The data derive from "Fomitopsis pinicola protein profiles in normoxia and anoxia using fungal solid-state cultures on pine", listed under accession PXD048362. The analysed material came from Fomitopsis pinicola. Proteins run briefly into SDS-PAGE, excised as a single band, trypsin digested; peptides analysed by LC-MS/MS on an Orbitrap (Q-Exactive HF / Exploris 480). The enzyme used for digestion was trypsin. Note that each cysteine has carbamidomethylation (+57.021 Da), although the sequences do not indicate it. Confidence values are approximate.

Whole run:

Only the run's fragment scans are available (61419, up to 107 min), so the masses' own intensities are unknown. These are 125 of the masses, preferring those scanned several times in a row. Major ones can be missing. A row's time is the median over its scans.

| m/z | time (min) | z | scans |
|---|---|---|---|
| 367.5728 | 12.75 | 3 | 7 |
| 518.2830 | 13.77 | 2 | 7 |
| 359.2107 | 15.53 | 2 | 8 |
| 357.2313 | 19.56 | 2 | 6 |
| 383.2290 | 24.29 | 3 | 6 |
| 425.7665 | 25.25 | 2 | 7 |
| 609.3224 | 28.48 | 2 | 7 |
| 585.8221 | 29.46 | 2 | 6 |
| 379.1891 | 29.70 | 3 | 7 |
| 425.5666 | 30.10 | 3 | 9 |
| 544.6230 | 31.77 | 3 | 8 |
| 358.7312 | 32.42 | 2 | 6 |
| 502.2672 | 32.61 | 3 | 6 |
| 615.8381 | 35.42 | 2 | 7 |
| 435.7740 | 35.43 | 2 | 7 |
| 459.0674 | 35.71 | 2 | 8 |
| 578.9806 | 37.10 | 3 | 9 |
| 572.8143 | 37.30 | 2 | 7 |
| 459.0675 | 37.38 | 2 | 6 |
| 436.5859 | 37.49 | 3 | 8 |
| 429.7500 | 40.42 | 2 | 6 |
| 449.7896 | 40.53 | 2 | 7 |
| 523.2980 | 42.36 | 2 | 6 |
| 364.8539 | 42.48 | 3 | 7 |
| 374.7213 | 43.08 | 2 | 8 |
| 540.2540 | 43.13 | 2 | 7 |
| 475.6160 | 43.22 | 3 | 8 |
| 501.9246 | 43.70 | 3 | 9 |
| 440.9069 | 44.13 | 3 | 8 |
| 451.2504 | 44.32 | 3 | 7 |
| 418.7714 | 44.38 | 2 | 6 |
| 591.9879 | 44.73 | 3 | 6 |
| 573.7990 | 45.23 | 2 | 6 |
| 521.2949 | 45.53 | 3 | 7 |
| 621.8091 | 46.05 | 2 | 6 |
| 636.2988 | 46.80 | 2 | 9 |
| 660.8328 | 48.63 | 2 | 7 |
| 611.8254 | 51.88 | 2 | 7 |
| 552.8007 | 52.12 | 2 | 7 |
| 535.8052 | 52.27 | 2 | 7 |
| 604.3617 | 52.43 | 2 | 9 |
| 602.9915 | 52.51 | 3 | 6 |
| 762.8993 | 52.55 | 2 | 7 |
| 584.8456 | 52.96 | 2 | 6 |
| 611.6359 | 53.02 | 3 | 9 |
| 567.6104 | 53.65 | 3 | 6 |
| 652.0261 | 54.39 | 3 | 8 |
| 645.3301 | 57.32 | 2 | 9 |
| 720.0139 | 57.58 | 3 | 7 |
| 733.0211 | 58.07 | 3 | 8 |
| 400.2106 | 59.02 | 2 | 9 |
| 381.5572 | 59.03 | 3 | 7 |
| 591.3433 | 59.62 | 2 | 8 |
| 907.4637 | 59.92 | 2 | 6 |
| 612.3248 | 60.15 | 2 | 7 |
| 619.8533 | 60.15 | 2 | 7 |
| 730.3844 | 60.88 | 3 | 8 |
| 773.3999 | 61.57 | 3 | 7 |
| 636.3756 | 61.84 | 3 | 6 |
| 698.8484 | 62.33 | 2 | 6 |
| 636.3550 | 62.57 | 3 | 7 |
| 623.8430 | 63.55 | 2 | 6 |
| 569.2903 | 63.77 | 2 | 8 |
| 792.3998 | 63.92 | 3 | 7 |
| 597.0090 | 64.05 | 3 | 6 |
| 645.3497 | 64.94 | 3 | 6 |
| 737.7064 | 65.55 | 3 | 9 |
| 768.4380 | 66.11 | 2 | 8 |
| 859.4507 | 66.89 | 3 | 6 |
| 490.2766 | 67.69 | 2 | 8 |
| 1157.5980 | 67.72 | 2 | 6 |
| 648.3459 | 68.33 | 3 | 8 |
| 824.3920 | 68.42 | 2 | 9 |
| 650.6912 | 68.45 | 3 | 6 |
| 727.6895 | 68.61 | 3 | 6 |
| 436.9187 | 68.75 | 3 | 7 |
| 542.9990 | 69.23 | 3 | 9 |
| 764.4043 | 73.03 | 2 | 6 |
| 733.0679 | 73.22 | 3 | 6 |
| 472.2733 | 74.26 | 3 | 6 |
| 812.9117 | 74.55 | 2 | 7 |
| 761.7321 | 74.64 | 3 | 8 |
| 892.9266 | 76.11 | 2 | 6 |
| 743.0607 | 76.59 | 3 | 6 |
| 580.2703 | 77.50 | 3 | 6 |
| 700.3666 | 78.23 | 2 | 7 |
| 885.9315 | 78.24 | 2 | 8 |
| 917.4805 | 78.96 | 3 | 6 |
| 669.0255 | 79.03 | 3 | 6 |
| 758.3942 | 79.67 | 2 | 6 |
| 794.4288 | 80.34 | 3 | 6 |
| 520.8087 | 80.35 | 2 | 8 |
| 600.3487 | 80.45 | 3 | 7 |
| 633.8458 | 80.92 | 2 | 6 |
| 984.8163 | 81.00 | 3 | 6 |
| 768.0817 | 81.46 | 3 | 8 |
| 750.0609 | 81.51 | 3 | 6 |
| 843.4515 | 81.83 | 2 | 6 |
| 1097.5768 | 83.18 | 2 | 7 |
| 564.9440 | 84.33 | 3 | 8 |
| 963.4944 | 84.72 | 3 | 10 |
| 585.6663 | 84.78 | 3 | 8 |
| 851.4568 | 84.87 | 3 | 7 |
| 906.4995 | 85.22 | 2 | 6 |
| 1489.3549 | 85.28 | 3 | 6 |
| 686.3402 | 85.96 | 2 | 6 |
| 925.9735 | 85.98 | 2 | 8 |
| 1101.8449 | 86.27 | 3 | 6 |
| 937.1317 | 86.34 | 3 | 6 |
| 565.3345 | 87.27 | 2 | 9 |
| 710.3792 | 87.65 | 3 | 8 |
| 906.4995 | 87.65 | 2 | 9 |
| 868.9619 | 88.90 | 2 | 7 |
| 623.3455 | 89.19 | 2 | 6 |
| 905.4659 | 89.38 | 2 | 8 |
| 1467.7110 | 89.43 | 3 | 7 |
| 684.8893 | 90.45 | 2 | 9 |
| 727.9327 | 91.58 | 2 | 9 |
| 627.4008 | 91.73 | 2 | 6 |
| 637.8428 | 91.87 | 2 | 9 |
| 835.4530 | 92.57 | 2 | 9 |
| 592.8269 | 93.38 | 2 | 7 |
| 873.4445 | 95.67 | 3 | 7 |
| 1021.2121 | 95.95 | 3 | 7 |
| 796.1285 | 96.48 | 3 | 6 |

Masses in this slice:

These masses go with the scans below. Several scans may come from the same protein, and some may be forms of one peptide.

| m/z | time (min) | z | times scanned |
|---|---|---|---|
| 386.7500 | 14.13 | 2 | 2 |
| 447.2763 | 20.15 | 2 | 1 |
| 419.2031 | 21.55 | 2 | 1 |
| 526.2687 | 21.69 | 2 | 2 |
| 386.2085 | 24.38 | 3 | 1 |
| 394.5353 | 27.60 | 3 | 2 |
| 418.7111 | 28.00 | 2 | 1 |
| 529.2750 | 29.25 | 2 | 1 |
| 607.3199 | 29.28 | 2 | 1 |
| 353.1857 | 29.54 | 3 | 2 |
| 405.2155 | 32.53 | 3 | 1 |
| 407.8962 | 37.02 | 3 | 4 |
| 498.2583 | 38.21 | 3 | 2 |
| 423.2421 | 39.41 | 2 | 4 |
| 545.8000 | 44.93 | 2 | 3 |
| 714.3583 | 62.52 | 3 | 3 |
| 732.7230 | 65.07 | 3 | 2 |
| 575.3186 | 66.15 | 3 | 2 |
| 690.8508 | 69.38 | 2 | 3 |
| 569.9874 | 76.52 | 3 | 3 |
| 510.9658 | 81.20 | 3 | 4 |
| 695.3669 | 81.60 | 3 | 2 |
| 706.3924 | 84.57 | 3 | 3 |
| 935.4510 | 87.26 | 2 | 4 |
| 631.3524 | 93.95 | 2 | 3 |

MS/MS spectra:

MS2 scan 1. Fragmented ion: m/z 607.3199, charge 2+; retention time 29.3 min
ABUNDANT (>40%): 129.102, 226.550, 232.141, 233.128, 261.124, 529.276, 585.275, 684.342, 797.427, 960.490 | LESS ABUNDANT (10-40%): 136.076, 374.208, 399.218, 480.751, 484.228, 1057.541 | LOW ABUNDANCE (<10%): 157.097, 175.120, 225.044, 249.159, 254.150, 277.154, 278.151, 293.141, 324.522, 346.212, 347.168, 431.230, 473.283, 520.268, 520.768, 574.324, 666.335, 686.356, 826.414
Proposed sequence: GVPYIVTHDGR [0.99]
Fragment matches: y6 = 684.342, int. PY = 261.124, y7 = 797.427, y9++ = 529.276, int. PY-CO = 233.128, y5 = 585.275, y8 = 960.490, a2 = 129.102, y2 = 232.141, y9 = 1057.541, int. PYI = 374.208, y4 = 484.228, y8++ = 480.751, y7++ = 399.218, immonium Y = 136.076, y3 = 347.168, y1 = 175.120, b3 = 254.150, b2 = 157.097, y9-NH3++ = 520.768, int. PYIVT = 574.324, y5++ = 293.141, int. YI = 277.154, y6-H2O = 666.335, int. YI-CO = 249.159, b10++ = 520.268

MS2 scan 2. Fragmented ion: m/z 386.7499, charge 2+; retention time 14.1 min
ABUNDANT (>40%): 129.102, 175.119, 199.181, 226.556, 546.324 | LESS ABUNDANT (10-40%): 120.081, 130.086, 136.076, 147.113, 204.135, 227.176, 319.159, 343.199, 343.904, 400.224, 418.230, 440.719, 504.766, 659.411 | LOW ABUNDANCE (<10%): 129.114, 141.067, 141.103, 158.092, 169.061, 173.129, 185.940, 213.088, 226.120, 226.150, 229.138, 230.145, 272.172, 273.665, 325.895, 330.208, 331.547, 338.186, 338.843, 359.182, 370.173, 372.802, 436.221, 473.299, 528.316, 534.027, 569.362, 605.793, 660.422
Proposed sequence: LIKVDGK [0.99]
Fragment matches: y1-H2O = 129.102, a2 = 199.181, y5 = 546.324, y2 = 204.135, y4 = 418.230, y1 = 147.113, y3 = 319.159, y6 = 659.411, y4-H2O = 400.224, b2 = 227.176, int. KVD = 343.199, y1-NH3 = 130.086, y5-H2O = 528.316, b5 = 569.362, y6++ = 330.208, y5++ = 273.665

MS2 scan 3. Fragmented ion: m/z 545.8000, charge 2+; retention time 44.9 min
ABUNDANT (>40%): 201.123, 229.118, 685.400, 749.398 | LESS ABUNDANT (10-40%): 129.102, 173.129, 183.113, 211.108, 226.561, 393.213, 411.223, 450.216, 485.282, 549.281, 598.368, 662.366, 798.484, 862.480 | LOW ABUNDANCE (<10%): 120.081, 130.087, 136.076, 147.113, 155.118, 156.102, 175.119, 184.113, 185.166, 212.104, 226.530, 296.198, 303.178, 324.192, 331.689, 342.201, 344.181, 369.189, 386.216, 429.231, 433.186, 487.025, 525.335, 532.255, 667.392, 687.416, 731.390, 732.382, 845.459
Proposed sequence: EVLSIVM(ox)QR [0.99]
Fragment matches: a2 = 201.123, y6 = 749.398, y6-CH4SO = 685.400, b2 = 229.118, y7-CH4SO = 798.484, y4 = 549.281, y7 = 862.480, y4-CH4SO = 485.282, y5 = 662.366, y3 = 450.216, b2-H2O = 211.108, y5-CH4SO = 598.368, b4-H2O = 411.223, y1 = 175.119, b3-H2O = 324.192, y2 = 303.178, y3-CH4SO = 386.216, b4 = 429.231, y5++ = 331.689, b3 = 342.201, y6-H2O = 731.390, y4-NH3 = 532.255, y7-NH3 = 845.459, y3-NH3 = 433.186

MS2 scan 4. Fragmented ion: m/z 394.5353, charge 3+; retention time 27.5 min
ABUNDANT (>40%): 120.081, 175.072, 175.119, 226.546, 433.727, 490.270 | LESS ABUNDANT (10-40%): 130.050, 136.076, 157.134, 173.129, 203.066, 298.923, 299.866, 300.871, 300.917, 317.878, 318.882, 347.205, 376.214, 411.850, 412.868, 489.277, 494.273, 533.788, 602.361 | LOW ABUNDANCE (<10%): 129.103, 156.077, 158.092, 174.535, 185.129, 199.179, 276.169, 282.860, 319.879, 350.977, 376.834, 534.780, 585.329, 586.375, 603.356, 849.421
Proposed sequence: DSLDRTFATR [0.99]
Fragment matches: y8++ = 490.270, y7++ = 433.727, a2 = 175.072, immonium F = 120.081, y1 = 175.119, y6++ = 376.214, y9++ = 533.788, y3 = 347.205, b2 = 203.066, y4 = 494.273, y2 = 276.169, y1-NH3 = 158.092, y7-NH3 = 849.421

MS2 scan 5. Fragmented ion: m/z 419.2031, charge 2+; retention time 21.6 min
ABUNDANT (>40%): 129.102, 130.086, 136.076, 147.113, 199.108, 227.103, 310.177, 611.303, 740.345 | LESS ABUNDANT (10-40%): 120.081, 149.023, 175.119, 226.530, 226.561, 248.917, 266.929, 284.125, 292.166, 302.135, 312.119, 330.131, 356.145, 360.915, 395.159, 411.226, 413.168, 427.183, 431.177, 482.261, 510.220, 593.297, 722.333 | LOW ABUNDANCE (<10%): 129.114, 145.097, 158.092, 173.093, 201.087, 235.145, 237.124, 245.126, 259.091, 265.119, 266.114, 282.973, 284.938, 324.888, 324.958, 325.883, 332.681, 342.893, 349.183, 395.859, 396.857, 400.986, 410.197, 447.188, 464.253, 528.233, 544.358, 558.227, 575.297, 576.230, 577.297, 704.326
Proposed sequence: PEEATYK [0.99]
Fragment matches: y6 = 740.345, immonium Y = 136.076, a2 = 199.108, y1 = 147.113, y1-H2O = 129.102, b2 = 227.103, y1-NH3 = 130.086, y2 = 310.177, y5 = 611.303, b3 = 356.145, y4 = 482.261, y3 = 411.226, y6-H2O = 722.333, b4 = 427.183, b5-H2O = 510.220, int. EAT-H2O = 284.125, y5-H2O = 593.297, int. EAT = 302.135, int. EEAT = 431.177, int. EEA-H2O = 312.119, y2-H2O = 292.166, int. EEA = 330.131, int. TY = 265.119, precursor-H2O++ = 410.197, b5 = 528.233, int. EE = 259.091, int. EA = 201.087, y4-H2O = 464.253, int. AT-CO = 145.097, int. TY-CO = 237.124, int. AT = 173.093

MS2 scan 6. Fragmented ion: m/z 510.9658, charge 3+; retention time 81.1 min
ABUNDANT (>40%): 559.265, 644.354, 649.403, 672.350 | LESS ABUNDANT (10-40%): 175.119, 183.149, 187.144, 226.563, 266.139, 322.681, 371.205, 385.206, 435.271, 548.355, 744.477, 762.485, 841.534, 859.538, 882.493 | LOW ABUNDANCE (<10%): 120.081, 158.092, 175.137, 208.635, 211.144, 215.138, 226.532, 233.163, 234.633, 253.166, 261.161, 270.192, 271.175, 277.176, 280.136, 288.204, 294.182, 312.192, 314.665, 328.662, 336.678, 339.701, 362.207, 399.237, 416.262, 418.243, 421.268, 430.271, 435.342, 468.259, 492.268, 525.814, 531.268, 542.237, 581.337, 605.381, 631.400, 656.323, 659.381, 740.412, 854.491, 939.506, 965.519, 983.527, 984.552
Proposed sequence: LRECLPLTIFLR [0.99]
Fragment matches: y5 = 649.403, b5 = 672.350, b4 = 559.265, a5 = 644.354, y3 = 435.271, y7 = 859.538, y4 = 548.355, y6 = 762.485, y1 = 175.119, int. LP-CO = 183.149, y7-H2O = 841.534, int. LT-CO = 187.144, b6++ = 385.206, b7 = 882.493, y6-H2O = 744.477, int. LT = 215.138, b4++ = 280.136, a4 = 531.268, y2 = 288.204, int. LP = 211.144, a7 = 854.491, y7-H2O++ = 421.268, y3-NH3 = 418.243, y2-NH3 = 271.175, int. IF-CO = 233.163, immonium F = 120.081, b8-H2O = 965.519, int. PLT = 312.192, int. IF = 261.161, b2-NH3 = 253.166, b5++ = 336.678, b3 = 399.237, int. PLT-H2O = 294.182, y7++ = 430.271, b8 = 983.527, y1-NH3 = 158.092, b2 = 270.192, b8++ = 492.268, b4-NH3 = 542.237, int. TIF = 362.207

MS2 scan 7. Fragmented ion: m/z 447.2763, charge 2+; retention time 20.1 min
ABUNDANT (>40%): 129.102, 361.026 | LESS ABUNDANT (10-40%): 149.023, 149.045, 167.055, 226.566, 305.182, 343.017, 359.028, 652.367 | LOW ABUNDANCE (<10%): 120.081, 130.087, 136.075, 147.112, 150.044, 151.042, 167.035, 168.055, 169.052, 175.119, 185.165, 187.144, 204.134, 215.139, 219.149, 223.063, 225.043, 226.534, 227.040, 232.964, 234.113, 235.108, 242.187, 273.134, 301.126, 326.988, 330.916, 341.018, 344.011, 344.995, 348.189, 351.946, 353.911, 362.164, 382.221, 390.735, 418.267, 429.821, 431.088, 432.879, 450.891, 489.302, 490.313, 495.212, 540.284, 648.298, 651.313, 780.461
Proposed sequence: LKYALTGK [0.99]
Fragment matches: y1-H2O = 129.102, y6 = 652.367, y3 = 305.182, immonium Y = 136.075, y1 = 147.112, y1-NH3 = 130.087, y5 = 489.302, y7++ = 390.735, y2 = 204.134, y7 = 780.461, y4 = 418.267, b2 = 242.187, y7-NH3++ = 382.221, int. YAL = 348.189

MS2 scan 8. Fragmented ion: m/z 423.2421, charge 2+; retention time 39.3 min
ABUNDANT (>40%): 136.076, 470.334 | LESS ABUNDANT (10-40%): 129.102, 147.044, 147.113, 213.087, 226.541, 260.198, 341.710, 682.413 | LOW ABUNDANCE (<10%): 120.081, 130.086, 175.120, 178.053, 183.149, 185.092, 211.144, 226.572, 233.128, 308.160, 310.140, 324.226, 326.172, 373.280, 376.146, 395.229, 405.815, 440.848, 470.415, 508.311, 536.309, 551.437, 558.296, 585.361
Proposed sequence: YPDPIIK [0.99]
Fragment matches: immonium Y = 136.076, y4 = 470.334, y6++ = 341.710, y6 = 682.413, int. PD = 213.087, y1 = 147.113, y2 = 260.198, y1-H2O = 129.102, int. PI = 211.144, y1-NH3 = 130.086, y5 = 585.361, int. DPI = 326.172, int. PII = 324.226, int. PDP = 310.140, int. PI-CO = 183.149, int. PDPII = 536.309, int. PD-CO = 185.092, a2 = 233.128, y3 = 373.280, b3 = 376.146

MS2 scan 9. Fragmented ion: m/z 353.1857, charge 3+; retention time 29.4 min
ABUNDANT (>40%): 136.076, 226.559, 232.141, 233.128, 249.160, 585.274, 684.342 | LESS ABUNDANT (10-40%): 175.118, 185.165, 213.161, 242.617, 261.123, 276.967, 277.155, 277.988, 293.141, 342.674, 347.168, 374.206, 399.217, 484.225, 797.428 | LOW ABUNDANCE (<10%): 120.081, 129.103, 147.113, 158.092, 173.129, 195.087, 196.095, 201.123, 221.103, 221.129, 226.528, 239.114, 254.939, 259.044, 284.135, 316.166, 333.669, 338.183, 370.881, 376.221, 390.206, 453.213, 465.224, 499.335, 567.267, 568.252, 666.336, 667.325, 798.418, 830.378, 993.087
Relative to scan 1, the neutral mass is about 156.09 Da lighter. Shared peaks include that scan's y2, y3, y4, y5, y5++, y6, y7 and y7++.
Proposed sequence: PYIVTHDGR [0.99]
Fragment matches: immonium Y = 136.076, int. YI-CO = 249.160, y6 = 684.342, y5 = 585.274, y2 = 232.141, a2 = 233.128, y4++ = 242.617, y4 = 484.225, int. YI = 277.155, int. IV-CO = 185.165, y3 = 347.168, y5++ = 293.141, b2 = 261.123, y6++ = 342.674, y1 = 175.118, y7++ = 399.217, y7 = 797.428, int. IV = 213.161, b3 = 374.206, int. VT-CO = 173.129, int. VT = 201.123, int. TH = 239.114, y1-NH3 = 158.092, y5-NH3 = 568.252, y5-H2O = 567.267, y6-H2O = 666.336, y5-H2O++ = 284.135, y6-H2O++ = 333.669, int. YIV = 376.221, int. VTH = 338.183, int. TH-H2O = 221.103

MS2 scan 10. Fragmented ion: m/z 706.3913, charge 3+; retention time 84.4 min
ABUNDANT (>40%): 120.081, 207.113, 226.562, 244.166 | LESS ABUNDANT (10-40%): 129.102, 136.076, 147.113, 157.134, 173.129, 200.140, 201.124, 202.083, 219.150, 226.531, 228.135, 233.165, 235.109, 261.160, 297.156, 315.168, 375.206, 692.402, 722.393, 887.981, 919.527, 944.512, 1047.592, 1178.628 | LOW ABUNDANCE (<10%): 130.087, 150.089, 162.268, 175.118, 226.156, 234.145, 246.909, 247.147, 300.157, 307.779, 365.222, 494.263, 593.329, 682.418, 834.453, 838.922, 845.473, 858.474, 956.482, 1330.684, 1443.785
Proposed sequence: ISNIFVLGEGTKPW(diox)VSLPK [0.30] or ISNIFVIGEGTKPW(diox)VSLPK [0.10]
The sequence fits with Ile and with Leu.
Fragment matches (top candidate): y2 = 244.166, immonium F = 120.081, y1-H2O = 129.102, b3 = 315.168, y1 = 147.113, a2 = 173.129, b2 = 201.124, y13++ = 722.393, int. NIF = 375.206, b3-H2O = 297.156, y15++ = 845.473, y13 = 1443.785, y7 = 858.474, y2-H2O = 226.156, y1-NH3 = 130.087, int. LGE = 300.157

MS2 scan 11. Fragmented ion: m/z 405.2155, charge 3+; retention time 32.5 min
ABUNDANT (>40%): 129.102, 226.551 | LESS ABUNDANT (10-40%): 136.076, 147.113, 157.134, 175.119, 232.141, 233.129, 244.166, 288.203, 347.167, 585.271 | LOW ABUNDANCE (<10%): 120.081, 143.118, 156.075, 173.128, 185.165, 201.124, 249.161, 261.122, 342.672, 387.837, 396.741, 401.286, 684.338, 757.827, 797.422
The same neutral mass as scan 1, at another charge, but 3 min later. Shared peaks include that scan's y1, y2, y3, y5, y6 and y7.
Proposed sequence: GVPYIVTHDGR [0.99]
Fragment matches: a2 = 129.102, immonium Y = 136.076, y2 = 232.141, y1 = 175.119, y5 = 585.271, y3 = 347.167, y7 = 797.422, y6 = 684.338, y6++ = 342.672

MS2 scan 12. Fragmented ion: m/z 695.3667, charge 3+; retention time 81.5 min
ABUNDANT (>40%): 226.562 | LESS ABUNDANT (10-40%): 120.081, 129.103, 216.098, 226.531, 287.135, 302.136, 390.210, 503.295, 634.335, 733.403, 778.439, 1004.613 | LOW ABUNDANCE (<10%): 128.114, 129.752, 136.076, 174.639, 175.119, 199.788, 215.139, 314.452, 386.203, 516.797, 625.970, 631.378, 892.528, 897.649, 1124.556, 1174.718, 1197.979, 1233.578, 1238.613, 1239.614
Proposed sequence: ITDFVKFDTGNIVMITGGR [0.90]
Fragment matches: y6 = 634.335, y7 = 733.403, y5 = 503.295, y4 = 390.210, immonium F = 120.081, b11 iso1 = 1239.614, b2 = 215.139, b11 = 1238.613, y1 = 175.119, b10 = 1124.556
Probable second peptide in the scan: TNAVLLFGSIVQK, charge 2, m/z 695.41; its peaks: b2 = 216.098, b3 = 287.135, b4 = 386.203, y6 = 631.378, y9 = 1004.613, y11 = 1174.718

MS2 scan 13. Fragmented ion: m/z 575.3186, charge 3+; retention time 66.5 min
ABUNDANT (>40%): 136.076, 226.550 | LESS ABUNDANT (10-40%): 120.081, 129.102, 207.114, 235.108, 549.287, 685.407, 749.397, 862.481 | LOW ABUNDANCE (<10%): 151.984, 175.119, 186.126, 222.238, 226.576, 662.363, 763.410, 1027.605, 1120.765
Against scan 3, this peptide measures about 633.35 Da heavier. Recurring here: that scan's y1, y4, y5 and y6. Shifted by that mass: scan 3's b2 to 862.481 (b8 here).
Proposed sequence: YALTGKEVLSIVM(ox)QR [0.99]
Fragment matches: immonium Y = 136.076, a2 = 207.114, b2 = 235.108, y6 = 749.397, y4 = 549.287, b8 = 862.481, y5 = 662.363, b7 = 763.410, y1 = 175.119, int. GK = 186.126

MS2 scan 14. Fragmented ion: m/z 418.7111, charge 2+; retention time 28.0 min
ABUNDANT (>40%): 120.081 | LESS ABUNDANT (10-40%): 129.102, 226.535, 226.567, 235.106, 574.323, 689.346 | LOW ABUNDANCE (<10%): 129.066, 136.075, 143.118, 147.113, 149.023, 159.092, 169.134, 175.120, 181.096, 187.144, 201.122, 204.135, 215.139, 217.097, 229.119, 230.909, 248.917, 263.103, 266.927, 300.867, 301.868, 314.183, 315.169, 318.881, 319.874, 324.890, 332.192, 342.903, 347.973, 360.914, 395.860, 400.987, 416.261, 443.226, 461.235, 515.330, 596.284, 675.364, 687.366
Proposed sequence: FDLEQGK [0.99]
Fragment matches: immonium F = 120.081, y6 = 689.346, y5 = 574.323, a2 = 235.106, y1-H2O = 129.102, y3 = 332.192, b2 = 263.103, y3-NH3 = 315.169, y4 = 461.235, y2 = 204.135, y1 = 147.113, y3-H2O = 314.183, y4-H2O = 443.226, int. DL = 229.119, int. DL-CO = 201.122

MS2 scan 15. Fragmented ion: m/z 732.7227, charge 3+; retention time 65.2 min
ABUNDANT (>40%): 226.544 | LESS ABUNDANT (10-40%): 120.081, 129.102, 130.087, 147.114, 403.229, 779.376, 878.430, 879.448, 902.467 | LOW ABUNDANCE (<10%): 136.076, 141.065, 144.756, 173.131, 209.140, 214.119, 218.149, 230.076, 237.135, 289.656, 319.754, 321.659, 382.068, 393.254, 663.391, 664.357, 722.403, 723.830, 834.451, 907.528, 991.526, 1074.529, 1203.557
Proposed sequence: VNDTVKFDLEQGKITDFVK [0.90]
Fragment matches: y1-H2O = 129.102, y1 = 147.114, b16++ = 902.467, immonium F = 120.081, y1-NH3 = 130.087, y6 = 722.403, y14++ = 834.451, y8 = 907.528, b2 = 214.119, y3 = 393.254

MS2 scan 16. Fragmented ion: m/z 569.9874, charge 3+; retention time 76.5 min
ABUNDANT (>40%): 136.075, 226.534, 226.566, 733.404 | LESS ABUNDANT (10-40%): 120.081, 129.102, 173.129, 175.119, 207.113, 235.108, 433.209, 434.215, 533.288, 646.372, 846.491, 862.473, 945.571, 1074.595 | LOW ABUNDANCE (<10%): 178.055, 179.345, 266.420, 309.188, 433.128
Relative to scan 13, this peptide measures about 15.99 Da lighter. Recurring here: scan 13's b2, b8 and y1. Moved by the same mass: that scan's y4 to 533.288, y5 to 646.372, y6 to 733.404.
Proposed sequence: YALTGKEVLSIVMQR [0.99]
Fragment matches: immonium Y = 136.075, y6 = 733.404, y4 = 533.288, a2 = 207.113, y3 = 434.215, y5 = 646.372, y7 = 846.491, b2 = 235.108, y1 = 175.119, b8 = 862.473, y9 = 1074.595, y8 = 945.571

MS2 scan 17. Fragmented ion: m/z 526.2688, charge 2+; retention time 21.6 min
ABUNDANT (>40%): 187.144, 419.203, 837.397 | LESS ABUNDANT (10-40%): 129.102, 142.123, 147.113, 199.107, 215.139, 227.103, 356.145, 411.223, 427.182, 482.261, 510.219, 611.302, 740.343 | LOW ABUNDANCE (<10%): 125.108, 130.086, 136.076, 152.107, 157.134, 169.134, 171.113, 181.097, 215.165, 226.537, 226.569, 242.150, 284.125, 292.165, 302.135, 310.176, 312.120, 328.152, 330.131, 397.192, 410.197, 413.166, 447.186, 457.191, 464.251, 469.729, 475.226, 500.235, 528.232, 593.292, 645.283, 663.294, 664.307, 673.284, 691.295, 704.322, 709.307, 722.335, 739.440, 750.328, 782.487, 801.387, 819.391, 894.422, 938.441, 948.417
Against scan 5, the neutral mass is about 214.13 Da heavier. The peaks in common include that scan's y1, y2, y3, y4, y5 and y6.
Proposed sequence: ITPEEATYK [0.99]
Fragment matches: y7++ = 419.203, y7 = 837.397, a2 = 187.144, y6 = 740.343, b2 = 215.139, y5 = 611.302, int. PE = 227.103, int. TP = 199.107, y1 = 147.113, int. PEE = 356.145, y1-H2O = 129.102, y4 = 482.261, int. PEEA = 427.182, y3 = 411.223, y2 = 310.176, int. PEEAT = 528.232, immonium Y = 136.076, y1-NH3 = 130.086, y8 = 938.441, y6-H2O = 722.335, y7-H2O = 819.391, y7-H2O++ = 410.197, y5-H2O = 593.292, y8++ = 469.729, int. PEEATY = 691.295, int. TP-CO = 171.113, int. TP-H2O = 181.097, int. EAT-H2O = 284.125, y2-H2O = 292.165, int. EAT = 302.135, int. EEA = 330.131, int. TPE = 328.152, int. EEA-H2O = 312.120, y4-H2O = 464.251, int. TPEE = 457.191

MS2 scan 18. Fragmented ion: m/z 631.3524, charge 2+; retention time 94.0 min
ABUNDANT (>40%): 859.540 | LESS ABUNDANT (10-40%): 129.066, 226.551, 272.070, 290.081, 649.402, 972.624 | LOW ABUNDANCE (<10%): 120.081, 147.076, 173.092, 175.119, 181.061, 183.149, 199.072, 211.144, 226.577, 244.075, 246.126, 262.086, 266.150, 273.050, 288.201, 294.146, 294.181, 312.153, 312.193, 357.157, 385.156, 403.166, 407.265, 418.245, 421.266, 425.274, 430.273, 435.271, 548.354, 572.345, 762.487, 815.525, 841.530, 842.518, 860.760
Compared with scan 6, the neutral mass is about 269.19 Da lighter. The peaks in common include that scan's y1, y2, y3, y4, y5, y6, y7 and y7++. Moved by the same mass: scan 6's b4 to 290.081 (b2 here), b5 to 403.166 (b3 here).
Proposed sequence: ECLPLTIFLR [0.99]
Fragment matches: y7 = 859.540, b2 = 290.081, b2-H2O = 272.070, y5 = 649.402, y8 = 972.624, int. LP-CO = 183.149, y6 = 762.487, y1 = 175.119, y7++ = 430.273, y4 = 548.354, y3 = 435.271, int. LP = 211.144, a2 = 262.086, y7-NH3 = 842.518, b3-H2O = 385.156, y7-H2O++ = 421.266, int. PLT = 312.193, int. PLT-H2O = 294.181, b3 = 403.166, y7-H2O = 841.530, int. LPLT = 425.274, int. PLTIF = 572.345, y2 = 288.201, immonium F = 120.081, y3-NH3 = 418.245

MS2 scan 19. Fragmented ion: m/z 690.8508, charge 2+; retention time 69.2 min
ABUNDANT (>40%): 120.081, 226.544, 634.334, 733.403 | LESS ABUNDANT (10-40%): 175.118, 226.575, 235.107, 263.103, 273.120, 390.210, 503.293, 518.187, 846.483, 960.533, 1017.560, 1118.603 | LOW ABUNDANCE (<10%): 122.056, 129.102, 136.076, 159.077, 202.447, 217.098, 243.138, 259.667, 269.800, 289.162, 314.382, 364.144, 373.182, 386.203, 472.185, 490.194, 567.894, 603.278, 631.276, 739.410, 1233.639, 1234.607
Relative to scan 12, the neutral mass is about 703.39 Da lighter. The peaks in common include that scan's y1, y4, y5, y6 and y7.
Proposed sequence: FDTGNIVMITGGR [0.99]
Fragment matches: y7 = 733.403, y6 = 634.334, immonium F = 120.081, y8 = 846.483, y10 = 1017.560, y4 = 390.210, b2 = 263.103, b5-NH3 = 518.187, y9 = 960.533, y5 = 503.293, int. TGN = 273.120, a2 = 235.107, y11 = 1118.603, y1 = 175.118, int. TGNI = 386.203, y3 = 289.162, y4-NH3 = 373.182, b6-NH3 = 631.276, b3 = 364.144, int. TG = 159.077, y12 = 1233.639

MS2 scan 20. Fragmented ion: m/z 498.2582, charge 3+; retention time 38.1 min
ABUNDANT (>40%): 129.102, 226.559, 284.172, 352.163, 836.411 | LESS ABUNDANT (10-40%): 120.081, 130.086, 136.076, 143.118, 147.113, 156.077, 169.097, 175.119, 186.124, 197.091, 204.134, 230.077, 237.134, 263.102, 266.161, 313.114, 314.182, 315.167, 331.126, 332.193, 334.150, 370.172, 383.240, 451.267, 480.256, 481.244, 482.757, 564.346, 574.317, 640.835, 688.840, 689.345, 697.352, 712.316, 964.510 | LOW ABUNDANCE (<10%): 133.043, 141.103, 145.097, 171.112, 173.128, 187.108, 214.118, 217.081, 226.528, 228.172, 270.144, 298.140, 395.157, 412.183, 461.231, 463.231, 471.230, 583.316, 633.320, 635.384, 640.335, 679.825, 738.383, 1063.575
Against scan 14, the neutral mass is about 656.35 Da heavier. The peaks in common include scan 14's y1, y2, y3, y4, y5 and y6.
Proposed sequence: VNDTVKFDLEQGK [0.99]
Fragment matches: y1-H2O = 129.102, y7 = 836.411, y2 = 204.134, y6 = 689.345, y1 = 147.113, y8 = 964.510, immonium F = 120.081, y3-NH3 = 315.167, y5 = 574.317, y12++ = 697.352, y8++ = 482.757, y3 = 332.193, a2 = 186.124, y1-NH3 = 130.086, int. NDT-H2O = 313.114, y3-H2O = 314.182, y12-NH3++ = 688.840, b2-NH3 = 197.091, int. NDT = 331.126, y11++ iso1 = 640.835, b4-H2O = 412.183, b2 = 214.118, y4 = 461.231, y11++ = 640.335, y9 = 1063.575, y2-NH3 = 187.108

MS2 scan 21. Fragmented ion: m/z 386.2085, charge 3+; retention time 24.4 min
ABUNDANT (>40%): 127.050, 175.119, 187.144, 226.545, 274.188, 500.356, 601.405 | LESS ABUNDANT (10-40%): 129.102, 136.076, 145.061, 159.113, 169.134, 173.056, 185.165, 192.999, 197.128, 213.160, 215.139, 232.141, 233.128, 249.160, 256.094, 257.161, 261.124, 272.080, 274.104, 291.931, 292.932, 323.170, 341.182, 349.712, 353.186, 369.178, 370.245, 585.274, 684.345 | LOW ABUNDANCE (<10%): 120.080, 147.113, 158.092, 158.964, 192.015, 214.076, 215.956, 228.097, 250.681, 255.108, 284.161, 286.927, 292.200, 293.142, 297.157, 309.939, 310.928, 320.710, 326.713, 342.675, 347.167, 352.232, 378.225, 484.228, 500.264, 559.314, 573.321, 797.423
Relative to scan 11, the neutral mass is about 57.02 Da lighter. The peaks in common include scan 11's y1, y2, y3, y5, y6, y6++ and y7.
Proposed sequence: VPYIVTHDGR [0.99]
Fragment matches: y1 = 175.119, b2 = 197.128, a2 = 169.134, y5 = 585.274, immonium Y = 136.076, y6 = 684.345, y2 = 232.141, y9+++ = 353.186, y7 = 797.423, y1-NH3 = 158.092, y5++ = 293.142, y3 = 347.167, y6++ = 342.675, y4 = 484.228

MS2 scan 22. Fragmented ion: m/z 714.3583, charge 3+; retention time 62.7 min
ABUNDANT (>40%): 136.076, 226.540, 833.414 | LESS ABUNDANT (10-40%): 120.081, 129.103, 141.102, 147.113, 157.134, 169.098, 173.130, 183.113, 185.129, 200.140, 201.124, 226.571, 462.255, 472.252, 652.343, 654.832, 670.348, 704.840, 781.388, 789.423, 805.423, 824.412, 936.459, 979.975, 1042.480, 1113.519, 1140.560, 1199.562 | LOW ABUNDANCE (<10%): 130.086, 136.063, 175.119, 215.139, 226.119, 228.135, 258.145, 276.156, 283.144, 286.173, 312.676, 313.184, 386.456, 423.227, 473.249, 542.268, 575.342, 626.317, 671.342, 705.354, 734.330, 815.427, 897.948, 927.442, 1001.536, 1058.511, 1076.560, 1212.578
Proposed sequence: VRTDPTYPAGFM(ox)DVISVEK [0.99]
Fragment matches: immonium Y = 136.076, b7 = 833.414, b4 = 472.252, b6 = 670.348, a7 = 805.423, b2-NH3++ = 120.081, b6-H2O = 652.343, y7 = 789.423, y4 = 462.255, y1 = 147.113, int. IS-CO = 173.130, y12++ = 654.832, y1-H2O = 129.103, int. IS = 201.124, y10 = 1140.560, int. PA-CO = 141.102, int. IS-H2O = 183.113, y8 = 936.459, int. PA = 169.098, y1-NH3 = 130.086, int. PAG = 226.119, y10-CH4SO = 1076.560, y5 = 575.342, b13++ = 734.330, y2-H2O = 258.145, y2 = 276.156, b10 = 1058.511, y9++ = 542.268

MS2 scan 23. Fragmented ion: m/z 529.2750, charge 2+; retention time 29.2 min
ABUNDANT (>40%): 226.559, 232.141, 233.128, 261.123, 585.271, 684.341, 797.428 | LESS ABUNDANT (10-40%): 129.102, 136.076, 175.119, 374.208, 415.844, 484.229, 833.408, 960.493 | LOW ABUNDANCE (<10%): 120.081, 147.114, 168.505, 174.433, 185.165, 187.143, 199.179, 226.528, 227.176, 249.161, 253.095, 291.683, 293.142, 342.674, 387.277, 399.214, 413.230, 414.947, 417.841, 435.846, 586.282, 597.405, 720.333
The same neutral mass as scan 9, at another charge and at about the same time. Shared peaks include that scan's y2, y4, y5, y5++, y6, y6++, y7 and y7++.
Proposed sequence: PYIVTHDGR [0.99]
Fragment matches: a2 = 233.128, b2 = 261.123, y7 = 797.428, y6 = 684.341, y5 = 585.271, y2 = 232.141, y8 = 960.493, b3 = 374.208, y1 = 175.119, immonium Y = 136.076, y4 = 484.229, y7++ = 399.214, y5++ = 293.142, y6++ = 342.674, int. HD = 253.095

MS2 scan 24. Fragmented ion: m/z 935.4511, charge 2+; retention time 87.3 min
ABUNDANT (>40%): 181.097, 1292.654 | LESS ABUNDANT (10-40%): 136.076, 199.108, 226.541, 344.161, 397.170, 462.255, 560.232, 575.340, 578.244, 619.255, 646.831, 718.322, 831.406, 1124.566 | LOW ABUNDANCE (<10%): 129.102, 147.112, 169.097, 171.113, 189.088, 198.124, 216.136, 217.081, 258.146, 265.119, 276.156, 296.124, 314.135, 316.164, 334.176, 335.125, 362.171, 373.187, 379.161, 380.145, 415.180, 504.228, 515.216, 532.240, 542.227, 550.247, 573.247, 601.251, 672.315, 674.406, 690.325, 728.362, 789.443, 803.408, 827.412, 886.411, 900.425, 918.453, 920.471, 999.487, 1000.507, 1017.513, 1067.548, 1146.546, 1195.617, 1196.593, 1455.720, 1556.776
Relative to scan 22, the neutral mass is about 271.17 Da lighter. Recurring here: scan 22's y1, y2, y4 and y5.
Proposed sequence: TDPTYPAGFMDVISVEK [0.99]
Fragment matches: y12 = 1292.654, int. PT-H2O = 181.097, int. PT = 199.108, b4-H2O = 397.170, int. PTY-H2O = 344.161, immonium Y = 136.076, b5-H2O = 560.232, b5 = 578.244, y12++ = 646.831, y10 = 1124.566, int. PAGFMD = 619.255, y5 = 575.340, y4 = 462.255, int. PT-CO = 171.113, b4 = 415.180, y13 = 1455.720, y8 = 920.471, y6 = 674.406, b2 = 217.081, b3-H2O = 296.124, int. PTY = 362.171, y13++ = 728.362, b3 = 314.135, y2 = 276.156, y7 = 789.443, a5 = 550.247, y1 = 147.112, int. PA = 169.097, int. PAGFM = 504.228, int. PAGF = 373.187, y2-H2O = 258.146, y15++ = 827.412, int. TY = 265.119, a2 = 189.088, y9 = 1067.548, y1-H2O = 129.102, y14 = 1556.776

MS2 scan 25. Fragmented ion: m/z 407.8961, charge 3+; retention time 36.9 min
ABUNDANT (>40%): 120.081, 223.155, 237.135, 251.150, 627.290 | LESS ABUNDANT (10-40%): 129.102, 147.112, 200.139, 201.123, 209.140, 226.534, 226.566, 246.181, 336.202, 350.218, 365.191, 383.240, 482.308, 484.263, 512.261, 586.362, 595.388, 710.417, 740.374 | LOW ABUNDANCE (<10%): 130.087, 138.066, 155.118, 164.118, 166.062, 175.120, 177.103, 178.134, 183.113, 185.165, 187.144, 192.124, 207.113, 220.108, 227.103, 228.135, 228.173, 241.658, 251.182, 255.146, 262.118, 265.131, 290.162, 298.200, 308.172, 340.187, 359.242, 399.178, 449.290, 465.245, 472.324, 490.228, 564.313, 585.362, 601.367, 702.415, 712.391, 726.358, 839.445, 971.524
Proposed sequence: no confident match

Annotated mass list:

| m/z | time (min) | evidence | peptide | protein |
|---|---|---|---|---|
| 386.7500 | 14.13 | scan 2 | LIKVDGK | 40S ribosomal protein S4 (S8EEK6) |
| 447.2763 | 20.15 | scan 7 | LKYALTGK | 40S ribosomal protein S4 (S8EEK6) |
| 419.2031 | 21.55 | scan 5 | PEEATYK | 40S ribosomal protein S4 (S8EEK6) |
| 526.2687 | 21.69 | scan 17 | ITPEEATYK | 40S ribosomal protein S4 (S8EEK6) |
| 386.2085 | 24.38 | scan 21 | VPYIVTHDGR | 40S ribosomal protein S4 (S8EEK6) |
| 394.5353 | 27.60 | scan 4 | DSLDRTFATR | 40S ribosomal protein S4 (S8EEK6) |
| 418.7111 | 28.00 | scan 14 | FDLEQGK | 40S ribosomal protein S4 (S8EEK6) |
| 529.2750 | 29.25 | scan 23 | PYIVTHDGR | 40S ribosomal protein S4 (S8EEK6) |
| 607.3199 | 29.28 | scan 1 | GVPYIVTHDGR | 40S ribosomal protein S4 (S8EEK6) |
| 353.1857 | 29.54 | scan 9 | PYIVTHDGR | 40S ribosomal protein S4 (S8EEK6) |
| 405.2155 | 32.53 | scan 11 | GVPYIVTHDGR | 40S ribosomal protein S4 (S8EEK6) |
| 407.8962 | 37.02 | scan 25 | not assigned | - |
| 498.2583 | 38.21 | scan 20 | VNDTVKFDLEQGK | 40S ribosomal protein S4 (S8EEK6) |
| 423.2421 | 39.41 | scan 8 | YPDPIIK | 40S ribosomal protein S4 (S8EEK6) |
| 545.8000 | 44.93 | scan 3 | EVLSIVM(ox)QR | 40S ribosomal protein S4 (S8EEK6) |
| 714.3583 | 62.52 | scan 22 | VRTDPTYPAGFM(ox)DVISVEK | 40S ribosomal protein S4 (S8EEK6) |
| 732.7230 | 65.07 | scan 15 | VNDTVKFDLEQGKITDFVK | 40S ribosomal protein S4 (S8EEK6) |
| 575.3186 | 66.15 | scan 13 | YALTGKEVLSIVM(ox)QR | 40S ribosomal protein S4 (S8EEK6) |
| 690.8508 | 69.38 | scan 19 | FDTGNIVMITGGR | 40S ribosomal protein S4 (S8EEK6) |
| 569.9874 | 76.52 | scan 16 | YALTGKEVLSIVMQR | 40S ribosomal protein S4 (S8EEK6) |
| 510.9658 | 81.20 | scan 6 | LRECLPLTIFLR | 40S ribosomal protein S4 (S8EEK6) |
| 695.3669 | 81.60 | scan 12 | ITDFVKFDTGNIVMITGGR | 40S ribosomal protein S4 (S8EEK6) |
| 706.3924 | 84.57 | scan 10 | ISNIFVLGEGTKPW(diox)VSLPK (only a guess) | 40S ribosomal protein S4 (S8EEK6), if the peptide is right |
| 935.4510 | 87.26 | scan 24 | TDPTYPAGFMDVISVEK | 40S ribosomal protein S4 (S8EEK6) |
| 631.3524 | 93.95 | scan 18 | ECLPLTIFLR | 40S ribosomal protein S4 (S8EEK6) |

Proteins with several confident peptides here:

- Scans 1, 2, 3, 4, 5, 6, 7, 8, 9, 11, 12, 13, 14, 15, 16, 17, 18, 19, 20, 21, 22, 23 and 24: 20 peptides of 40S ribosomal protein S4 (FOMPIDRAFT_1022605, S8EEK6, Fomitopsis schrenkii). These scans cover residues 20-31, 34-76, 96-104, 117-127, 131-169 and 194-203 of its 245 residues. Scan 10 may belong here too.